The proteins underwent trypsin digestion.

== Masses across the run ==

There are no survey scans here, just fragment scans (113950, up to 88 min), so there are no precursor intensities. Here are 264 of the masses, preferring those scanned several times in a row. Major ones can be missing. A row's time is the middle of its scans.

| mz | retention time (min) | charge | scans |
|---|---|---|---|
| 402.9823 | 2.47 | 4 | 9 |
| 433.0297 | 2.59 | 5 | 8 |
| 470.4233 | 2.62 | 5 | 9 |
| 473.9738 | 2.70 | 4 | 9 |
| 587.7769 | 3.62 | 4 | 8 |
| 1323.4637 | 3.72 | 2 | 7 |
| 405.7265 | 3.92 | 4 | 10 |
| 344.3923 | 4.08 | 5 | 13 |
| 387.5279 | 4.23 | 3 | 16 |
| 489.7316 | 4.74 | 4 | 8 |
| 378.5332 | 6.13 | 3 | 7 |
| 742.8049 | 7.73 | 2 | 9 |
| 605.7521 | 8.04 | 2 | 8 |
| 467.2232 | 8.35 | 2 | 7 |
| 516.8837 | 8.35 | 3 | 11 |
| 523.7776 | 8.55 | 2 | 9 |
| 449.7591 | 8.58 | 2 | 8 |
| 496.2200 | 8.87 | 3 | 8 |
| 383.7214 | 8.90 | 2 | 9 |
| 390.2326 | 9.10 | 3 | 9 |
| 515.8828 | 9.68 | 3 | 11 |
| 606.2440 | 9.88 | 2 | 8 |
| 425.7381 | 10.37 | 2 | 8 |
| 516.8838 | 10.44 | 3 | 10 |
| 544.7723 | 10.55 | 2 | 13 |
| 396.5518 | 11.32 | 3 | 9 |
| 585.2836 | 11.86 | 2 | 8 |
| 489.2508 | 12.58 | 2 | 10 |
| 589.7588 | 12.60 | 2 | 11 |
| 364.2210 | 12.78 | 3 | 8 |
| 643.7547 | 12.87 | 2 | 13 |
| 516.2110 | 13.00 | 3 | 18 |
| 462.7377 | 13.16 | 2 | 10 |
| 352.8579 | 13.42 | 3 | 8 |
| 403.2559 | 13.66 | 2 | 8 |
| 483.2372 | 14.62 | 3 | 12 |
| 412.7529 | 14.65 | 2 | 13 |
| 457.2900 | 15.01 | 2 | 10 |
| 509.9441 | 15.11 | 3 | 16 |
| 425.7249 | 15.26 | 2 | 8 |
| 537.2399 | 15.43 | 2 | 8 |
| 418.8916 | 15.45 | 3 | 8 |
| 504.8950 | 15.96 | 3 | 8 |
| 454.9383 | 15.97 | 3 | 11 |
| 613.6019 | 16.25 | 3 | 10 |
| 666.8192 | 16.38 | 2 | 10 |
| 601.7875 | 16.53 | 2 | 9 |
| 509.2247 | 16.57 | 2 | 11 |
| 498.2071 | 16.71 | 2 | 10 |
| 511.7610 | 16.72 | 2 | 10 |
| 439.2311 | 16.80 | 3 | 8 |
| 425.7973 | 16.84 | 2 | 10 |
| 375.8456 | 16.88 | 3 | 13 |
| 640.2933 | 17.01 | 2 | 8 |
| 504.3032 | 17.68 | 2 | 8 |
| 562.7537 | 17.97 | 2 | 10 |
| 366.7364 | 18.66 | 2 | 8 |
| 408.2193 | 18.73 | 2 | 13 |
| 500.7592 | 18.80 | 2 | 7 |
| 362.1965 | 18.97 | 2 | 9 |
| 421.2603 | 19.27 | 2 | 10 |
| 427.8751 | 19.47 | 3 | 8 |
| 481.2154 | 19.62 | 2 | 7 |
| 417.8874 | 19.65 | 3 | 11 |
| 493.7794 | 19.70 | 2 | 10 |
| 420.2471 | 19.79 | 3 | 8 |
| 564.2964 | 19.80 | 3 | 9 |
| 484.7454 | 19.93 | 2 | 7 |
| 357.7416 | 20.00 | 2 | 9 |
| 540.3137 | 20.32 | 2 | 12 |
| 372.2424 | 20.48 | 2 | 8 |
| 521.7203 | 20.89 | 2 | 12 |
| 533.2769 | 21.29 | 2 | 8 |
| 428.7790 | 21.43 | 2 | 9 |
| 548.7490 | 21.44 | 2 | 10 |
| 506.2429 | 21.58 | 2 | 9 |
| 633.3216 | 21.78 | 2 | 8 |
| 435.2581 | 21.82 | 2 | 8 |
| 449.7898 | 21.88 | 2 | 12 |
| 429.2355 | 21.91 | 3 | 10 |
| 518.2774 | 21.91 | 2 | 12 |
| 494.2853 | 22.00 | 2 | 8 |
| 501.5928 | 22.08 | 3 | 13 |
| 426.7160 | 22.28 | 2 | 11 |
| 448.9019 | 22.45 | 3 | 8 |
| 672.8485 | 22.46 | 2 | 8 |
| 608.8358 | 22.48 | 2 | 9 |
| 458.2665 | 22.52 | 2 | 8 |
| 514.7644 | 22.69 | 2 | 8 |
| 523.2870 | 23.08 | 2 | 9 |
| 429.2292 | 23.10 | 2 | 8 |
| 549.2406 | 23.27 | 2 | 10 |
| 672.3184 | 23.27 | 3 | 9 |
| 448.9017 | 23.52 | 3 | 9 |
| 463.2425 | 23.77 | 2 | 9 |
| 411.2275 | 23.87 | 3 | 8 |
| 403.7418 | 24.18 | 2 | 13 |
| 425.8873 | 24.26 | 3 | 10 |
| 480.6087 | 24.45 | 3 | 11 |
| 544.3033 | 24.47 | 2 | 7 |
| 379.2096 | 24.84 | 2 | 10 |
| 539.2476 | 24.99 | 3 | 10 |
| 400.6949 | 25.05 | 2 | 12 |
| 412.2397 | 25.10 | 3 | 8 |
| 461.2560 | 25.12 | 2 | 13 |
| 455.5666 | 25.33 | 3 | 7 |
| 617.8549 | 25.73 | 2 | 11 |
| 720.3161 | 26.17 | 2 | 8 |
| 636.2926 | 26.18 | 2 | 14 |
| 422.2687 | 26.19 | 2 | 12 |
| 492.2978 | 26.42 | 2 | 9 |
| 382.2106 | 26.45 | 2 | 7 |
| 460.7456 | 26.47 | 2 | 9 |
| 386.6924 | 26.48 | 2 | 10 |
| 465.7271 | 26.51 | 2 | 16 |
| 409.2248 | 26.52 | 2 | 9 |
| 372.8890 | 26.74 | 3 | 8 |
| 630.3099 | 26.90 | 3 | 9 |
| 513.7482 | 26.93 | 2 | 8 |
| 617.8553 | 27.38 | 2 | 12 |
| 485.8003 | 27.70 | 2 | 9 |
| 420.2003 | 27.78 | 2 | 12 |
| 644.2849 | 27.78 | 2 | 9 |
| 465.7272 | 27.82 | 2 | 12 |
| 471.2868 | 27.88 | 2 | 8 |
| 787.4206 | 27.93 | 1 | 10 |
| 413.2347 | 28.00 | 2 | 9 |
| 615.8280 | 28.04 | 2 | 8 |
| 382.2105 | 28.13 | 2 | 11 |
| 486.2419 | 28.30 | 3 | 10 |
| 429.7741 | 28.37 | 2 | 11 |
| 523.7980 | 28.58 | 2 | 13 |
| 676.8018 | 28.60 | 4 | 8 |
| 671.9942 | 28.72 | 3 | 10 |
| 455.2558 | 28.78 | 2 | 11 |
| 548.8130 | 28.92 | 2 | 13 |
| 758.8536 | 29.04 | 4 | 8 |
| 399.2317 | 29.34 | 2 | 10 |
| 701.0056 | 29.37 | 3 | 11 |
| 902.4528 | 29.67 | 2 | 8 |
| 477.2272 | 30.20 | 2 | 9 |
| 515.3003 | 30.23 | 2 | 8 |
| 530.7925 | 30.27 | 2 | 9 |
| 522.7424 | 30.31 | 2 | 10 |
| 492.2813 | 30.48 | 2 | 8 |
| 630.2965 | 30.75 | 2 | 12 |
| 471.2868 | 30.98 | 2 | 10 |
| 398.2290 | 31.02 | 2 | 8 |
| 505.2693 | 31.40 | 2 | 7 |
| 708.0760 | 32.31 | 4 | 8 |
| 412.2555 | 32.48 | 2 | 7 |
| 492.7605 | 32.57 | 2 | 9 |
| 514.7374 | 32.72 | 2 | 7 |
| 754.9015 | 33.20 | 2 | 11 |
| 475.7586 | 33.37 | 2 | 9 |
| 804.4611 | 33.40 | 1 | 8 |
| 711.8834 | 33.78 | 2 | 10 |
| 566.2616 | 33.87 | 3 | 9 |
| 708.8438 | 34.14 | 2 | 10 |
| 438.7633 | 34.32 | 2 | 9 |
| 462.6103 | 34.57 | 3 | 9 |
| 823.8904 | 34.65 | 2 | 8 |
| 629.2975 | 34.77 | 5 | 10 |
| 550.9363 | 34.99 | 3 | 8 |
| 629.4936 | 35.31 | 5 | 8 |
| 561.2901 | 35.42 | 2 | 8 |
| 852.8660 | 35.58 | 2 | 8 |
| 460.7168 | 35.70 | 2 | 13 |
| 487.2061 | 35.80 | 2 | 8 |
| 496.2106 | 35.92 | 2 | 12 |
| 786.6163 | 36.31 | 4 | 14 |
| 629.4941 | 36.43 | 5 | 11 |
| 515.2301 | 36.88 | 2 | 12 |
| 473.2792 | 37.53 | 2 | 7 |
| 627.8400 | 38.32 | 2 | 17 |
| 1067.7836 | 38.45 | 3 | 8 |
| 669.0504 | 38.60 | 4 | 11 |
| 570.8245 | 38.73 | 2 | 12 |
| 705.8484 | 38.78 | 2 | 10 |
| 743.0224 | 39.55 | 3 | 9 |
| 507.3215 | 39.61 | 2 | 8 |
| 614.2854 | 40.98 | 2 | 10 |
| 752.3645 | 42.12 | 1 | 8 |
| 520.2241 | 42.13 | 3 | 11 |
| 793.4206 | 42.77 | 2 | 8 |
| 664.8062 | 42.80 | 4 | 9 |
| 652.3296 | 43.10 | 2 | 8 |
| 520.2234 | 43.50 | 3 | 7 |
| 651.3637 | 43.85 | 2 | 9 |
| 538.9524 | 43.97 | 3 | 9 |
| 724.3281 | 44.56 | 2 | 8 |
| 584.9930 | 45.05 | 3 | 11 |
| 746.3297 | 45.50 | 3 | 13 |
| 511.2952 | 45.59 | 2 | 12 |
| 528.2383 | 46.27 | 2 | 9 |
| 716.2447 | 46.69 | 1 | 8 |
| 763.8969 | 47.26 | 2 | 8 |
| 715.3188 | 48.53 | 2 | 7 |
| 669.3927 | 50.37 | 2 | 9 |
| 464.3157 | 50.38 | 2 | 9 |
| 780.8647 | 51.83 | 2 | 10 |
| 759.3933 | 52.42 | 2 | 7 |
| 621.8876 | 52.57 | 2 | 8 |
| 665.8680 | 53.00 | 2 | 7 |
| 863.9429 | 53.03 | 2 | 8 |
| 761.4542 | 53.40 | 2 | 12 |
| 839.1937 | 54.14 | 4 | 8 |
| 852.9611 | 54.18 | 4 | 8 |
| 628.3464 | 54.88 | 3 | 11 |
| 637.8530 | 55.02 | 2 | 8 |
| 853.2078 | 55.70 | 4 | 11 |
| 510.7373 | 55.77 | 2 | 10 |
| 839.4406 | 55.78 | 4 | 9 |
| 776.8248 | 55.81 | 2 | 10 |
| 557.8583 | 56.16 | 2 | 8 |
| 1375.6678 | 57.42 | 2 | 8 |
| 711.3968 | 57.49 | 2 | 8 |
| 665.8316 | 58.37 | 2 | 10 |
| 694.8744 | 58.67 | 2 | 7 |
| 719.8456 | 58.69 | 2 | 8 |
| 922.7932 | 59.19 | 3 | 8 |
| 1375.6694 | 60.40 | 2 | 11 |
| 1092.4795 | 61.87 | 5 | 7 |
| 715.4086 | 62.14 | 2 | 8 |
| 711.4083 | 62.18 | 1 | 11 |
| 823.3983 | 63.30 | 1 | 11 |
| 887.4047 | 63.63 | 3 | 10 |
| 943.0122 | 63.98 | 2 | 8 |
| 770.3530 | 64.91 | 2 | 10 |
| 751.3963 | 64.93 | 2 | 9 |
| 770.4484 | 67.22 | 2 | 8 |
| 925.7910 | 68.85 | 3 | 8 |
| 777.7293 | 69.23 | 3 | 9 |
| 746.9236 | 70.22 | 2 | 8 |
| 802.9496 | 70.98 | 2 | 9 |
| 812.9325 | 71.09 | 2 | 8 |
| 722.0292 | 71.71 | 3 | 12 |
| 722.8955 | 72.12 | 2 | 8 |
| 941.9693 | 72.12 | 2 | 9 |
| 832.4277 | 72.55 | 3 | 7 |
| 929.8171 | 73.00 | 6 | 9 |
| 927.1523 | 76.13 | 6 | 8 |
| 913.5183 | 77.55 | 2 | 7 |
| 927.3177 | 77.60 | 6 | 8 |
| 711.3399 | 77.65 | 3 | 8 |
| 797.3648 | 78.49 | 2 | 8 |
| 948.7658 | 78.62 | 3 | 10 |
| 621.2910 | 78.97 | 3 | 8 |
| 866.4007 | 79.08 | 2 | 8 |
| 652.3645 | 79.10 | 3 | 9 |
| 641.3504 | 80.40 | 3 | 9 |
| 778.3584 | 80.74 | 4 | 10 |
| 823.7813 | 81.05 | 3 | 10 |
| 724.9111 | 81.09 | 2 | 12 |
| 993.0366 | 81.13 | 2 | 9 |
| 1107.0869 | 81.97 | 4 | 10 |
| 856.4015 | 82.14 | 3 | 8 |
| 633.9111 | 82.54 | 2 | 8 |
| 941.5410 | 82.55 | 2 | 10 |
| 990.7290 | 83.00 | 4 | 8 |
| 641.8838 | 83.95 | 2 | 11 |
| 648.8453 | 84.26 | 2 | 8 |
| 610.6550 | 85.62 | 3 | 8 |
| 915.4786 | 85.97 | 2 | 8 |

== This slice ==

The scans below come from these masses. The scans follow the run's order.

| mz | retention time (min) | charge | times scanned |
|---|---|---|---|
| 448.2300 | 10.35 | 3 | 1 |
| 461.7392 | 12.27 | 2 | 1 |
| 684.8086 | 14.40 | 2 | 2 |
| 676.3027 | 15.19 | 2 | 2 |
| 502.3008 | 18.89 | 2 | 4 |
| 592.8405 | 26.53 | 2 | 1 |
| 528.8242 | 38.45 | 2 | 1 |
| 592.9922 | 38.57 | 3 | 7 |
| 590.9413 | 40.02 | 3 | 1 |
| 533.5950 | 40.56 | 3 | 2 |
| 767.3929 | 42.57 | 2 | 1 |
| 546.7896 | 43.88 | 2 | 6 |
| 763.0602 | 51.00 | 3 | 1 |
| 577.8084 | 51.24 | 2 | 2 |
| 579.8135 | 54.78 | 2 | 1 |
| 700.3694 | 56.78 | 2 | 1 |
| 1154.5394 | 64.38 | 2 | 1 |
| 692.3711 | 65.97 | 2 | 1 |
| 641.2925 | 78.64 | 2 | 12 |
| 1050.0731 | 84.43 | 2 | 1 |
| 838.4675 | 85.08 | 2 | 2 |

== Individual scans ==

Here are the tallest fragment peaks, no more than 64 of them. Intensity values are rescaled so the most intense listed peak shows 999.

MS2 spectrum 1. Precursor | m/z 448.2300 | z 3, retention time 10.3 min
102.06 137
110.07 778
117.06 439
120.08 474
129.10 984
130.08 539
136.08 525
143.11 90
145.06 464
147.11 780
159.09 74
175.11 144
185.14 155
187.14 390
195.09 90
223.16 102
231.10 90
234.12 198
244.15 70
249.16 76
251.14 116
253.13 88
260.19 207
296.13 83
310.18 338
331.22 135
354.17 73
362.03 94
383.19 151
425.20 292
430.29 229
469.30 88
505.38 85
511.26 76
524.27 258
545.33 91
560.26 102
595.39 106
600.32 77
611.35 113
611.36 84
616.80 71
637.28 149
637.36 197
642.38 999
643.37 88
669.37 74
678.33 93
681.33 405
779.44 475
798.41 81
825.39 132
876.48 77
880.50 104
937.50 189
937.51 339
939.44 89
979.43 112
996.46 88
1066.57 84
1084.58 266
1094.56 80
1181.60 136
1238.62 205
Annotation:
y6	642.38
y1	147.11
imm. H	110.07
y7	779.44
imm. F	120.08
b2	145.06
a2	117.06
y9	937.51
y10	1084.58
y12-17	1238.62
int PDVA	383.19
y11-17	1181.60
y8	880.50
y5	545.33
y10-18	1066.57
int GTH	296.13
Top hit: SGNFGTHPDVALK, 99%

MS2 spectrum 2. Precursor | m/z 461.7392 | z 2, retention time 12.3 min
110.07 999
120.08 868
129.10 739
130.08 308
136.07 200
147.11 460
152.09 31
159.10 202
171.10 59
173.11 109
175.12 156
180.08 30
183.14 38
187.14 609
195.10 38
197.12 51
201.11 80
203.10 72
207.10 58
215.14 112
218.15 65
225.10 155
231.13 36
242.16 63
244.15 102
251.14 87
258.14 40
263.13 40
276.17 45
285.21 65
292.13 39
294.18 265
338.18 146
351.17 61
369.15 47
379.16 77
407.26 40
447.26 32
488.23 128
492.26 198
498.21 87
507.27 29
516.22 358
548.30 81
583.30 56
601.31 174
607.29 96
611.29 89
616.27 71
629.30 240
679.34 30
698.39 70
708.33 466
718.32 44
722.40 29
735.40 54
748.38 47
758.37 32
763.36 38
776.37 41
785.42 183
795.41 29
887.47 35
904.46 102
Annotation:
imm. H	110.07
imm. F	120.08
y1-18	129.10
y1	147.11
b5	516.22
y2	294.18
b6	629.30
y7	785.42
a6	601.31
b2	225.10
b6-18	611.29
b5-18	498.21
int SSGF	379.16
y6	698.39
b4	369.15
y2-18	276.17
b7	776.37
y3	407.26
int SGF	292.13
b7-18	758.37
Top hit: HSSGFIFK, 90%

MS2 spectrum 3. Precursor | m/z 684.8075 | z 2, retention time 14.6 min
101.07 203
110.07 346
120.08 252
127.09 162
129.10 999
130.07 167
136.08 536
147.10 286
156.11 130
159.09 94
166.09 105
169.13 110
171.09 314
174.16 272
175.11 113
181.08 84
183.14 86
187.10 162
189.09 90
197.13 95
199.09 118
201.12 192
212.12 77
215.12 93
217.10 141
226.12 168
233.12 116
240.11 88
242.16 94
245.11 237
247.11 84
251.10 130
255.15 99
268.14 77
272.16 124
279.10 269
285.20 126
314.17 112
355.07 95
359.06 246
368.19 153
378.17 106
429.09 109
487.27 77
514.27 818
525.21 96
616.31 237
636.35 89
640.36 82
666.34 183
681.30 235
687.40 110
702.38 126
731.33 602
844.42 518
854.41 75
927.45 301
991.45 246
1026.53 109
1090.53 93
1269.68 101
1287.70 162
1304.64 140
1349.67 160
Annotation:
y6	731.33
imm. Y	136.08
y7	844.42
y8-64	927.45
b2	279.10
y8	991.45
y5	616.31
imm. Q	101.07
b3	378.17
y2-17	255.15
b4	525.21
y9	1090.53
y4	487.27
Top hit: YDVM[Oxidation]IDEQSPR, 99%

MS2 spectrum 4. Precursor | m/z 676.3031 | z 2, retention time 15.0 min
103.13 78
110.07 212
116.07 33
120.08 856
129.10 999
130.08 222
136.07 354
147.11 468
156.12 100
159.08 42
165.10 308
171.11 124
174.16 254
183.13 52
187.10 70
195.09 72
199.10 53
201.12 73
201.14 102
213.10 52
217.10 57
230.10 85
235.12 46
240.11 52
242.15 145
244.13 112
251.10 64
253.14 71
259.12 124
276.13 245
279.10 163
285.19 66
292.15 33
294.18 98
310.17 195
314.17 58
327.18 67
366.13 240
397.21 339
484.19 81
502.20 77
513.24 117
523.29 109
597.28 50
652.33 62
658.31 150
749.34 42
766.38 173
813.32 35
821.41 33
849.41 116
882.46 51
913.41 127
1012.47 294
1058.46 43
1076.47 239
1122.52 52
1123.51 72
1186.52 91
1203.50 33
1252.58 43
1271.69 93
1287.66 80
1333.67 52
Annotation:
y1-18	129.10
imm. F	120.08
imm. Y	136.07
y8-64	1012.47
b2	276.13
y8	1076.47
y6	766.38
y7	913.41
y7-64	849.41
y4	523.29
y2	294.18
y9-18	1186.52
y5	652.33
y8-18	1058.46
y6-17	749.34
Top hit: FQYM[Oxidation]NETQFK, 99%

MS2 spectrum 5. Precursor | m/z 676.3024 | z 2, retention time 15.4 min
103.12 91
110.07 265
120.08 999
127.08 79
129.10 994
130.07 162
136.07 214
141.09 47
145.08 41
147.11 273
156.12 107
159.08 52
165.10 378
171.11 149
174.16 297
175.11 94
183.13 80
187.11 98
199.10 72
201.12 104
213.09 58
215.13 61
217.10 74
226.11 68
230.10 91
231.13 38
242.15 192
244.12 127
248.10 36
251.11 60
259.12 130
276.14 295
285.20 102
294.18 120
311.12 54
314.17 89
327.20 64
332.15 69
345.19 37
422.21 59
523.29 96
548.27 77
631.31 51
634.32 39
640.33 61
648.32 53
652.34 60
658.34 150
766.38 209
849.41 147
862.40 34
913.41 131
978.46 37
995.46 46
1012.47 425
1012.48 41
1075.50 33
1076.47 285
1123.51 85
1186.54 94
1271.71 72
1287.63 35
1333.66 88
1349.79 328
The same precursor as scan 4 and at about the same time. Shared peaks include that scan's b2, y2, y4, y5, y6, y7 and y8.
Annotation:
imm. F	120.08
b2	276.14
y8	1076.47
imm. Y	136.07
y6	766.38
y7-64	849.41
y7	913.41
y2	294.18
y4	523.29
y9-18	1186.54
y5	652.34
y8-64	1012.48
y5-18	634.32
Top hit: FQYM[Oxidation]NETQFK, 99%

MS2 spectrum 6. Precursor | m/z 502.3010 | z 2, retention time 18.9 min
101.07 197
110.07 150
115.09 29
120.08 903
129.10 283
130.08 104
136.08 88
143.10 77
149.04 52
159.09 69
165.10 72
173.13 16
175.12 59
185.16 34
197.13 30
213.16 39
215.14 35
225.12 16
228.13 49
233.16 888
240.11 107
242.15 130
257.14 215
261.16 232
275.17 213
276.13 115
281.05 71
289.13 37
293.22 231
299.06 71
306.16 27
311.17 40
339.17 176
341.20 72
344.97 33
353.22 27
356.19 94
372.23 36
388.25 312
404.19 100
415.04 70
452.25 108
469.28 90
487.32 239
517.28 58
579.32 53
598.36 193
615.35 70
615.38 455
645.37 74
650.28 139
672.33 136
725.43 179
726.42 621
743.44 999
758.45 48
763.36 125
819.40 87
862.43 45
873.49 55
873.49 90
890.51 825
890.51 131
Annotation:
y6	743.44
imm. F	120.08
a2	233.16
y7	890.51
y6-17	726.42
y5	615.38
y3	388.25
y4	487.32
b2	261.16
y2	275.17
y5-17	598.36
int LQ	242.15
int FQQ	404.19
int QQV	356.19
int QQVL	469.28
b4	517.28
y7-17	873.49
int QV	228.13
int VL	213.16
y6(2+)	372.23
int VL-28	185.16
Top hit: IFQQVLQK, 99%

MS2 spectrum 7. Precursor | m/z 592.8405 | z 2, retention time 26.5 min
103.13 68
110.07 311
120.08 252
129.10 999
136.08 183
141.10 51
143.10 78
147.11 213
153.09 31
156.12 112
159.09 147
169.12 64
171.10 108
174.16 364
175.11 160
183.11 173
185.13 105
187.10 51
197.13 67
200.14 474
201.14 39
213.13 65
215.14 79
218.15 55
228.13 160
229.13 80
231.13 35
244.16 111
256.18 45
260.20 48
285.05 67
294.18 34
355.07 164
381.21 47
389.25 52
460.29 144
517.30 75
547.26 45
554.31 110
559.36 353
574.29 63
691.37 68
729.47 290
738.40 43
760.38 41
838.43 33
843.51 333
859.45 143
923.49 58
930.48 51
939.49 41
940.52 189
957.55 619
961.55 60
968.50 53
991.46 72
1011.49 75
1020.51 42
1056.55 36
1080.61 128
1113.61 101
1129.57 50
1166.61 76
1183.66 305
Annotation:
y9	957.55
a2	200.14
y5	559.36
y8	843.51
y7	729.47
y9-17	940.52
b2	228.13
y4	460.29
y3	389.25
Top hit: NLNNGIVATIR, 99%

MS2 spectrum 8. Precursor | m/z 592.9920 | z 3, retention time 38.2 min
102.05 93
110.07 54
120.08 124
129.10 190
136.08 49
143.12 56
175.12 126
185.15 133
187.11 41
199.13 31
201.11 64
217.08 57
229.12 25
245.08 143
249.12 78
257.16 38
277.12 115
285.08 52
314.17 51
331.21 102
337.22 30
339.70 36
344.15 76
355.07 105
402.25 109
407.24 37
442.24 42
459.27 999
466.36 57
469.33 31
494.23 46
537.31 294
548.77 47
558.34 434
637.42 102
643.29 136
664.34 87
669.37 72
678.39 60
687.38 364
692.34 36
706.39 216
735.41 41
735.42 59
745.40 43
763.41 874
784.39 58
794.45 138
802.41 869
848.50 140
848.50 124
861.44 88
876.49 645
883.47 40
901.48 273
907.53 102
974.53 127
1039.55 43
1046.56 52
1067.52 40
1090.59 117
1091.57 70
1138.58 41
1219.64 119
Annotation:
y5	459.27
b8	763.41
y8	802.41
b9	876.49
y6	558.34
y7	687.38
y9	901.48
b7	706.39
int DE	245.08
a9	848.50
y1	175.12
b12	1219.64
b11	1090.59
y4	402.25
y3	331.21
imm. E	102.05
int VDE	344.15
y7-18	669.37
a7	678.39
y8-18	784.39
int DE-28	217.08
imm. H	110.07
b8-18	745.40
y5-17	442.24
a8	735.41
y9-18	883.47
y2-17	257.16
b4	407.24
int EV	229.12
Top hit: VLGHEGIGIVDEVGAGVR, 99%

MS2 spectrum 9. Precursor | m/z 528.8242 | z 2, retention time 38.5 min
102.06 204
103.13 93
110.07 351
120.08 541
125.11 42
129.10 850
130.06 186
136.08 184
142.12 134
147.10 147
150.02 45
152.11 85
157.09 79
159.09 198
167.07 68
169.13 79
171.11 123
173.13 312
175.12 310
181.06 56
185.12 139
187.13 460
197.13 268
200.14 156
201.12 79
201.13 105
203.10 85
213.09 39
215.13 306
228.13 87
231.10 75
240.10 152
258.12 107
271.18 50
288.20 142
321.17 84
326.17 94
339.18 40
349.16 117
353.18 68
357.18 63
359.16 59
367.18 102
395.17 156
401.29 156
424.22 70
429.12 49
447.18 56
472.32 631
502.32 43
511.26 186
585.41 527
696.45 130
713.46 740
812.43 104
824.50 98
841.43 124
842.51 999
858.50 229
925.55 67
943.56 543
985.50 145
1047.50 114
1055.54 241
Annotation:
y7	842.51
y6	713.46
y4	472.32
y8	943.56
y5	585.41
y1	175.12
b2-18	197.13
y3	401.29
y2	288.20
y6-17	696.45
y7-18	824.50
b3-18	326.17
y8-18	925.55
int TEQ	359.16
y2-17	271.18
Top hit: LTEQLAILR, 99%

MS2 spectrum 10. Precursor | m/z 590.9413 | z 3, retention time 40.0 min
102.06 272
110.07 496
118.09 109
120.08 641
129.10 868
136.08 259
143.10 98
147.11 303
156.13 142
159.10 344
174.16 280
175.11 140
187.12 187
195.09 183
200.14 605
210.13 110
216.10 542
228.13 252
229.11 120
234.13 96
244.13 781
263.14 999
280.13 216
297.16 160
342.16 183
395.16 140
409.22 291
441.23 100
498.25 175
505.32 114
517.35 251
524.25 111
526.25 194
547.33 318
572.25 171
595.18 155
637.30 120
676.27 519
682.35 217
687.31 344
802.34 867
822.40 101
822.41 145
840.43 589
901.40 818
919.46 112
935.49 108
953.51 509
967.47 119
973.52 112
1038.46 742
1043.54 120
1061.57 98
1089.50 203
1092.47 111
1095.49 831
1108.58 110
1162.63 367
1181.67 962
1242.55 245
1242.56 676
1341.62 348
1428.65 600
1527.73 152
Annotation:
y6	802.34
y9	1095.49
y7	901.40
y8	1038.46
y10	1242.56
imm. F	120.08
y12	1428.65
a2	216.10
imm. H	110.07
y11	1341.62
y5	687.31
y3	409.22
a1	102.06
imm. Y	136.08
int FGH	342.16
y13	1527.73
y4	524.25
int VFGH	441.23
Top hit: ENVSVFGHVDYDSFR, 99%

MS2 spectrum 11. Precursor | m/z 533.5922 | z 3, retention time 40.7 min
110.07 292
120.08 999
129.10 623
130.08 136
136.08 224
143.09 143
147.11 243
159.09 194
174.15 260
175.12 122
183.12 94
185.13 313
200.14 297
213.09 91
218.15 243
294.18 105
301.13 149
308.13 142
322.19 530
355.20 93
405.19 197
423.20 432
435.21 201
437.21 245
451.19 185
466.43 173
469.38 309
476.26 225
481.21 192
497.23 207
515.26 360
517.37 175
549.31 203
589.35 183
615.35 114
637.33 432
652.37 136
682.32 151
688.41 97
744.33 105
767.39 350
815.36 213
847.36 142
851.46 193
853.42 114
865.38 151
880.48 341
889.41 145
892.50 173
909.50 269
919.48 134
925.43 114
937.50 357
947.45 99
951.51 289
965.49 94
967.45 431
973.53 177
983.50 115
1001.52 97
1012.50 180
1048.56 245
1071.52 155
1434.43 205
Annotation:
imm. F	120.08
y2	322.19
y5	637.33
y8-17	967.45
a2	200.14
imm. H	110.07
y3	437.21
imm. Y	136.08
b7	815.36
y9	1071.52
y1	175.12
b6	744.33
Top hit: NLYHSEAFSIN[Deamidated]FR, 99%

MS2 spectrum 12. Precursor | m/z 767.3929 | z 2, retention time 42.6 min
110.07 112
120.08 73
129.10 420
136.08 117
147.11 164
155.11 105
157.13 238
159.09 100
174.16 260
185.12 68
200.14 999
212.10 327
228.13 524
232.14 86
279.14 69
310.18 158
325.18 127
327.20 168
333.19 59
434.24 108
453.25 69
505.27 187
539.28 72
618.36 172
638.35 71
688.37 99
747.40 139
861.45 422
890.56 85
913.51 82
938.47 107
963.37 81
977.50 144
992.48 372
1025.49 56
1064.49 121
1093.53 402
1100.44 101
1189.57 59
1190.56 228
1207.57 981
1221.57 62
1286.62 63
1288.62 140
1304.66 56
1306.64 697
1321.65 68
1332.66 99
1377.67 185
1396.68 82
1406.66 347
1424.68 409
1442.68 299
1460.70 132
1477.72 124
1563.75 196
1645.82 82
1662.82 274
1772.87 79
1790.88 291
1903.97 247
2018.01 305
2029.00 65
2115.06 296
Annotation:
a2	200.14
y11	1207.57
y12	1306.64
b2	228.13
y8	861.45
y10	1093.53
y9	992.48
y11-17	1190.56
y5	505.27
y6	618.36
b3	327.20
b3-17	310.18
y12-18	1288.62
y7	747.40
y4	434.24
y2	232.14
y11-18	1189.57
y3	333.19
Top hit: NIVNTMNELATTGR, 90%
Looks chimeric with: ALPNLQVWRPADGNEVSAAYK (3+, m/z 767.07): y1 147.11, y5 539.28, y6 638.35, y12 1221.57, y13 1377.67, y14 1563.75, y15 1662.82, y16 1790.88, y17 1903.97, y18 2018.01, y19 2115.06

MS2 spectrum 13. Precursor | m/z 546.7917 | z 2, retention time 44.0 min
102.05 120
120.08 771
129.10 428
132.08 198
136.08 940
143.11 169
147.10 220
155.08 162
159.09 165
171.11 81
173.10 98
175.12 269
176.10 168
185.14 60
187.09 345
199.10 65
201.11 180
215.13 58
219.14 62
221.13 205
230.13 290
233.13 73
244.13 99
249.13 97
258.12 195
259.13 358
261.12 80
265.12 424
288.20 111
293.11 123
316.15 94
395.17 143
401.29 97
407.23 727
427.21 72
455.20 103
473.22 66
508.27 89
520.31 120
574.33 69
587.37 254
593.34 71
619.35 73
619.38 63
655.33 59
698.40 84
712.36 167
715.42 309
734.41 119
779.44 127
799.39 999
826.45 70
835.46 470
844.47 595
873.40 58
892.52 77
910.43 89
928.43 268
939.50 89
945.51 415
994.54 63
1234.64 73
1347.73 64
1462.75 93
Annotation:
imm. F	120.08
y6	844.47
y7	945.51
y5	715.42
y1	175.12
y4	587.37
a2	221.13
imm. W	159.09
imm. E	102.05
y2	288.20
y3	401.29
y5-17	698.40
y6-18	826.45
Top hit: FTEQWLLR, 90%
Looks chimeric with: YESGFFWR (2+, m/z 546.25): b2 293.11, y3 508.27, y4 655.33, y5 712.36, y6 799.39, y7 928.43

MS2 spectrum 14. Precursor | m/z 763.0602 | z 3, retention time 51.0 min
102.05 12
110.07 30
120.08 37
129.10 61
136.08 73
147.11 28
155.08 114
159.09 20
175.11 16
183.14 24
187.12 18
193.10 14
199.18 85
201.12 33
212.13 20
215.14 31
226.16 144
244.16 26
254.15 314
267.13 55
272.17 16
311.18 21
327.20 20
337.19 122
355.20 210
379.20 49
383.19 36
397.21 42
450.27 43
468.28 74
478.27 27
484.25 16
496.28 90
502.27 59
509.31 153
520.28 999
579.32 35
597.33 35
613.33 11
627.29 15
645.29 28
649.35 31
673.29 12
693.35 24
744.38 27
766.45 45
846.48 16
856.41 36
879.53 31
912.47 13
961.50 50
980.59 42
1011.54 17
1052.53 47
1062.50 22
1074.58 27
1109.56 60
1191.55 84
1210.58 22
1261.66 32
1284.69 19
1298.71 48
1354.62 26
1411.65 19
Annotation:
b11-17(2+)	520.28
y4	496.28
imm. Y	136.08
a2	129.10
y3-18	379.20
y3	397.21
imm. F	120.08
y5	597.33
y5-18	579.32
y1	147.11
b10(2+)	478.27
y11-18	1210.58
Top hit: GVSLTAARQATNQGANFTVYSK as its M+3 isotope, 30%; else GVSLTAARQATN[Deamidated]QGANFTVYSK as its M+2 isotope, 25%; else GVSLTAARQATNQGAN[Deamidated]FTVYSK as its M+2 isotope, 20%; else GVSLTAARQATNQ[Deamidated]GANFTVYSK as its M+2 isotope, 5%; else another sequence or form, 20%
Either deamidation, or the instrument picked a heavier isotope.

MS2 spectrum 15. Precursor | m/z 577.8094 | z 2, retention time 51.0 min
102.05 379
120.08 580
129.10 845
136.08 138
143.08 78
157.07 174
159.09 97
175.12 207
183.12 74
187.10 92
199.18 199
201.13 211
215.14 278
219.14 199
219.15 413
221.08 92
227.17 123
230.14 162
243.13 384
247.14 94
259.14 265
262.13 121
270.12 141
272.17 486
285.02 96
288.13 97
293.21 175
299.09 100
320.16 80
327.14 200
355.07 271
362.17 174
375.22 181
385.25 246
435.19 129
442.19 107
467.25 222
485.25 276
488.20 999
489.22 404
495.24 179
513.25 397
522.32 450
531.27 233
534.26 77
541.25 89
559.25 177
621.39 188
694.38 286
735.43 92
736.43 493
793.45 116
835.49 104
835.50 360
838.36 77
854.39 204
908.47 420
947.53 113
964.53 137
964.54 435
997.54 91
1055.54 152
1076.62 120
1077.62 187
Annotation: none
Top hit: none found

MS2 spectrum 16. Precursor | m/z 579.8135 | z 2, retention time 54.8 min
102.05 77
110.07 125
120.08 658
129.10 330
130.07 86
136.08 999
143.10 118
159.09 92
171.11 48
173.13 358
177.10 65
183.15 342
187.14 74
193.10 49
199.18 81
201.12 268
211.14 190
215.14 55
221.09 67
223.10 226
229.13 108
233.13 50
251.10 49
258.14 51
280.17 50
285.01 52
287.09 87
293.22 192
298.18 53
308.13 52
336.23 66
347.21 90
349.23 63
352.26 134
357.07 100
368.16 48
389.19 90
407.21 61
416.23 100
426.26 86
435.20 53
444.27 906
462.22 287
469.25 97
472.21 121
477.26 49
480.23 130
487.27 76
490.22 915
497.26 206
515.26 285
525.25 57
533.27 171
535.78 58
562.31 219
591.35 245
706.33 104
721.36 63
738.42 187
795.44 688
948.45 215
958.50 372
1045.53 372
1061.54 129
Annotation:
imm. Y	136.08
y7	795.44
imm. F	120.08
y8	958.50
y9	1045.53
a2	173.13
y1-18	129.10
b2	201.12
y5	591.35
y6	738.42
int PSL	298.18
int SYG	308.13
int PSL-18	280.17
int YGF	368.16
Top hit: LSYGFFPSLK, 99%

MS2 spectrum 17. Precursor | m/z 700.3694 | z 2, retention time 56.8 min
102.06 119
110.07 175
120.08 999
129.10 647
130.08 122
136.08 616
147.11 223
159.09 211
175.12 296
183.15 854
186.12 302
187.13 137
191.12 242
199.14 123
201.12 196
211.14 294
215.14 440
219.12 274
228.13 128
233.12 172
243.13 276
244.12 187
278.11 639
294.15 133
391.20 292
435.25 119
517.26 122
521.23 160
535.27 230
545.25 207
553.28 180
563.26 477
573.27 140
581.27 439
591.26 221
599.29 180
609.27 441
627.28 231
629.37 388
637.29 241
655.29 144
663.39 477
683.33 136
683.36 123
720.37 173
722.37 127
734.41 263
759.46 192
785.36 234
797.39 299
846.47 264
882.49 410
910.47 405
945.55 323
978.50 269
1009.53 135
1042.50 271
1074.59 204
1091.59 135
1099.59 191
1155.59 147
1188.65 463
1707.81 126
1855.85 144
Annotation:
imm. F	120.08
b2	278.11
imm. Y	136.08
y7	910.47
y6	797.39
b3	391.20
y7-64	846.47
y8	1009.53
y2	294.15
Top hit: YNLVLFQIDM[Oxidation]K, 99%

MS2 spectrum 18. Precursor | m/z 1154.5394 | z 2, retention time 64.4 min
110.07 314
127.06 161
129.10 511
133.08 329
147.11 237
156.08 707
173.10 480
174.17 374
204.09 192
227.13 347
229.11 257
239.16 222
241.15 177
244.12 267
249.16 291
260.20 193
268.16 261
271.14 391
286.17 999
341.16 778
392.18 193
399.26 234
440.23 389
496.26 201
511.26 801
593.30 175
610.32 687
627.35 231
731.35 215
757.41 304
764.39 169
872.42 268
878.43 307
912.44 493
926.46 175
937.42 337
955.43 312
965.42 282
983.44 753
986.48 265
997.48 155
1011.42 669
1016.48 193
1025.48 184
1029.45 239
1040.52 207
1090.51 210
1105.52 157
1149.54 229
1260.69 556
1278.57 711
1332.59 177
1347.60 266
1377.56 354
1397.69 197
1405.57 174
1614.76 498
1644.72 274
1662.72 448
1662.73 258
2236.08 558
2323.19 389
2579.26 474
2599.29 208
Annotation: none
Top hit: none found

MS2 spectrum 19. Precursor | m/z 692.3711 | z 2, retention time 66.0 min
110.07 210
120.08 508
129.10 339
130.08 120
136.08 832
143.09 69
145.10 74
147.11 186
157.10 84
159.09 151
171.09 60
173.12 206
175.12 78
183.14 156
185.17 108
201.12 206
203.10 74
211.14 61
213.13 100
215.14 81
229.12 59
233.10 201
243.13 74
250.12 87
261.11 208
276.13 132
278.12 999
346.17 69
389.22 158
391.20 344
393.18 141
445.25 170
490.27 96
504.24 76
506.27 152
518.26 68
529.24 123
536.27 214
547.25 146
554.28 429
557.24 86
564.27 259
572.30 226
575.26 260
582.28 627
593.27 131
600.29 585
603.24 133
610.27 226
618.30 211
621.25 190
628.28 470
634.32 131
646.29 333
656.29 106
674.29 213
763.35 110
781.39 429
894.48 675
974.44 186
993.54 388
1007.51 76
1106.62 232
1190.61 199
Relative to scan 17, the neutral mass is about 16.00 Da lighter. Recurring here: scan 17's b3. Moved by the same mass: scan 17's y6 to 781.39, y7 to 894.48, y8 to 993.54.
Annotation:
imm. Y	136.08
y7	894.48
imm. F	120.08
y6	781.39
y8	993.54
b3	391.20
y1-18	129.10
y9	1106.62
y1	147.11
int LFQ	389.22
y4	506.27
y3	393.18
y5	634.32
b4	490.27
a2	250.12
int FQID	504.24
Top hit: YNLVLFQIDMK, 99%

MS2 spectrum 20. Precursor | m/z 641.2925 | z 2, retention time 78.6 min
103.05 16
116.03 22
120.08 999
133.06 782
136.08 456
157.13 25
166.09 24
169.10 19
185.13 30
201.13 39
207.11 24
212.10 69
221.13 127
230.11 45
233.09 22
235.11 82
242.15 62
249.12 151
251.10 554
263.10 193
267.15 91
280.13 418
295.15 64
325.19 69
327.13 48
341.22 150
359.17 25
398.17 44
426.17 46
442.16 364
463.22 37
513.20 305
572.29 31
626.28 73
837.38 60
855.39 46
Annotation:
imm. F	120.08
y1	133.06
a2	251.10
imm. Y	136.08
y2	280.13
b3	442.16
b4	513.20
y2-17	263.10
int TF	249.12
int TF-28	221.13
int FF-28	267.15
int YA	235.11
b5	626.28
int QT-18	212.10
int FF	295.15
int LQ	242.15
b7-18	837.38
b7	855.39
int QT	230.11
int YYA	398.17
int AL	185.13
int AL-28	157.13
int YA-28	207.11
y1-17	116.03
Top hit: DYYALQTFFN, 99%

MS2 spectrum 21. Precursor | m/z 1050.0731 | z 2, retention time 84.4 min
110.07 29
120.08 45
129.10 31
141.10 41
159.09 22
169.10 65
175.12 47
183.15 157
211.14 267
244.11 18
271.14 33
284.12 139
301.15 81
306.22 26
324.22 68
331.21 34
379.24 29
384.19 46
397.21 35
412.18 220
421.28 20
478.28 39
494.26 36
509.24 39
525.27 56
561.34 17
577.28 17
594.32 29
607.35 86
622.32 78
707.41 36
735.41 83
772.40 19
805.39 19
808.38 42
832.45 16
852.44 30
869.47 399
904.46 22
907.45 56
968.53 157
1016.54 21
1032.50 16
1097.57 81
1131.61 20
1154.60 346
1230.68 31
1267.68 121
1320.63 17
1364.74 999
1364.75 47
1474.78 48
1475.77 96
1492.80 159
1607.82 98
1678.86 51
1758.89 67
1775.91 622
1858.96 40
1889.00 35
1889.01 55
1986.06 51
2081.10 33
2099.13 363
Annotation:
y12	1364.74
y16	1775.91
y7	869.47
p	2099.13
y10	1154.60
b2	211.14
int PADQ	412.18
y13	1492.80
a2	183.15
y8	968.53
int PAD	284.12
y11	1267.68
y14	1607.82
y13-17	1475.77
b6	607.35
b7	735.41
y9	1097.57
int PLPADQ	622.32
b3	324.22
y16-17	1758.89
y18	1986.06
y15	1678.86
b14	1474.78
y1	175.12
imm. F	120.08
int PADQP	509.24
y4	478.28
a7	707.41
int PLPAD	494.26
int LPAD	397.21
y17	1889.00
y3	331.21
b12	1230.68
y7-17	852.44
b3-18	306.22
b11	1131.61
b4	421.28
y6	772.40
b8	832.45
Top hit: LPLPADQPIGEVPFFFGVR, 99%

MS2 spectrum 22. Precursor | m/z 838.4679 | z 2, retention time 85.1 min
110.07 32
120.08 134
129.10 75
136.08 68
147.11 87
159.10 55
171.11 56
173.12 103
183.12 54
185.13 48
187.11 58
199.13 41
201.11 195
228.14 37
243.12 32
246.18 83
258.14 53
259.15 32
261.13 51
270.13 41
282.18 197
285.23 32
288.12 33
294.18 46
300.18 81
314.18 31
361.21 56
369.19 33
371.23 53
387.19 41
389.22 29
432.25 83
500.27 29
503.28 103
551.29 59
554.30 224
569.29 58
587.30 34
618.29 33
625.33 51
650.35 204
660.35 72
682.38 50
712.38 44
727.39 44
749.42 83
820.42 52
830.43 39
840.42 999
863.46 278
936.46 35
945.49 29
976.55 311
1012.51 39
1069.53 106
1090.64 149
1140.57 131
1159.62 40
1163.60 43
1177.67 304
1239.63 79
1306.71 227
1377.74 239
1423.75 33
Annotation:
y9	976.55
y8	863.46
y6	650.35
b3-18	282.18
imm. F	120.08
y5	503.28
y1	147.11
y2	246.18
y4	432.25
y7	749.42
b6-18	569.29
y3	361.21
b4	371.23
b7-18	682.38
int SVAE	387.19
b6	587.30
int AES	288.12
int VFAA	389.22
b5	500.27
Top hit: LSVAESLLNVFAADVK, 99%

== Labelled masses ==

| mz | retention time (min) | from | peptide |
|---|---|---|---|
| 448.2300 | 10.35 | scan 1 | SGNFGTHPDVALK |
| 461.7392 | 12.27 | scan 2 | HSSGFIFK |
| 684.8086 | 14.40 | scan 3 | YDVM[Oxidation]IDEQSPR |
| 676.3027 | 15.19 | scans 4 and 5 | FQYM[Oxidation]NETQFK |
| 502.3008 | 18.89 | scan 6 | IFQQVLQK |
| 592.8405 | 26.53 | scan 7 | NLNNGIVATIR |
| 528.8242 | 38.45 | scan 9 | LTEQLAILR |
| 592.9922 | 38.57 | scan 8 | VLGHEGIGIVDEVGAGVR |
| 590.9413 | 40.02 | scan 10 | ENVSVFGHVDYDSFR |
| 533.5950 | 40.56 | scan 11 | NLYHSEAFSIN[Deamidated]FR |
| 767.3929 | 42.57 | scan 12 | NIVNTMNELATTGR |
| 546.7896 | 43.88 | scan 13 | FTEQWLLR |
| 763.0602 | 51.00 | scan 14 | GVSLTAARQATNQGANFTVYSK as its M+3 isotope (uncertain) |
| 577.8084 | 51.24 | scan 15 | unknown |
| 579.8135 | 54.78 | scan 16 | LSYGFFPSLK |
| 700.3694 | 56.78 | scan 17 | YNLVLFQIDM[Oxidation]K |
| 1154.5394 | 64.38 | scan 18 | unknown |
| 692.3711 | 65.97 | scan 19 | YNLVLFQIDMK |
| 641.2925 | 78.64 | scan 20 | DYYALQTFFN |
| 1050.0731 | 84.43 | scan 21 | LPLPADQPIGEVPFFFGVR |
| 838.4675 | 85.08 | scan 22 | LSVAESLLNVFAADVK |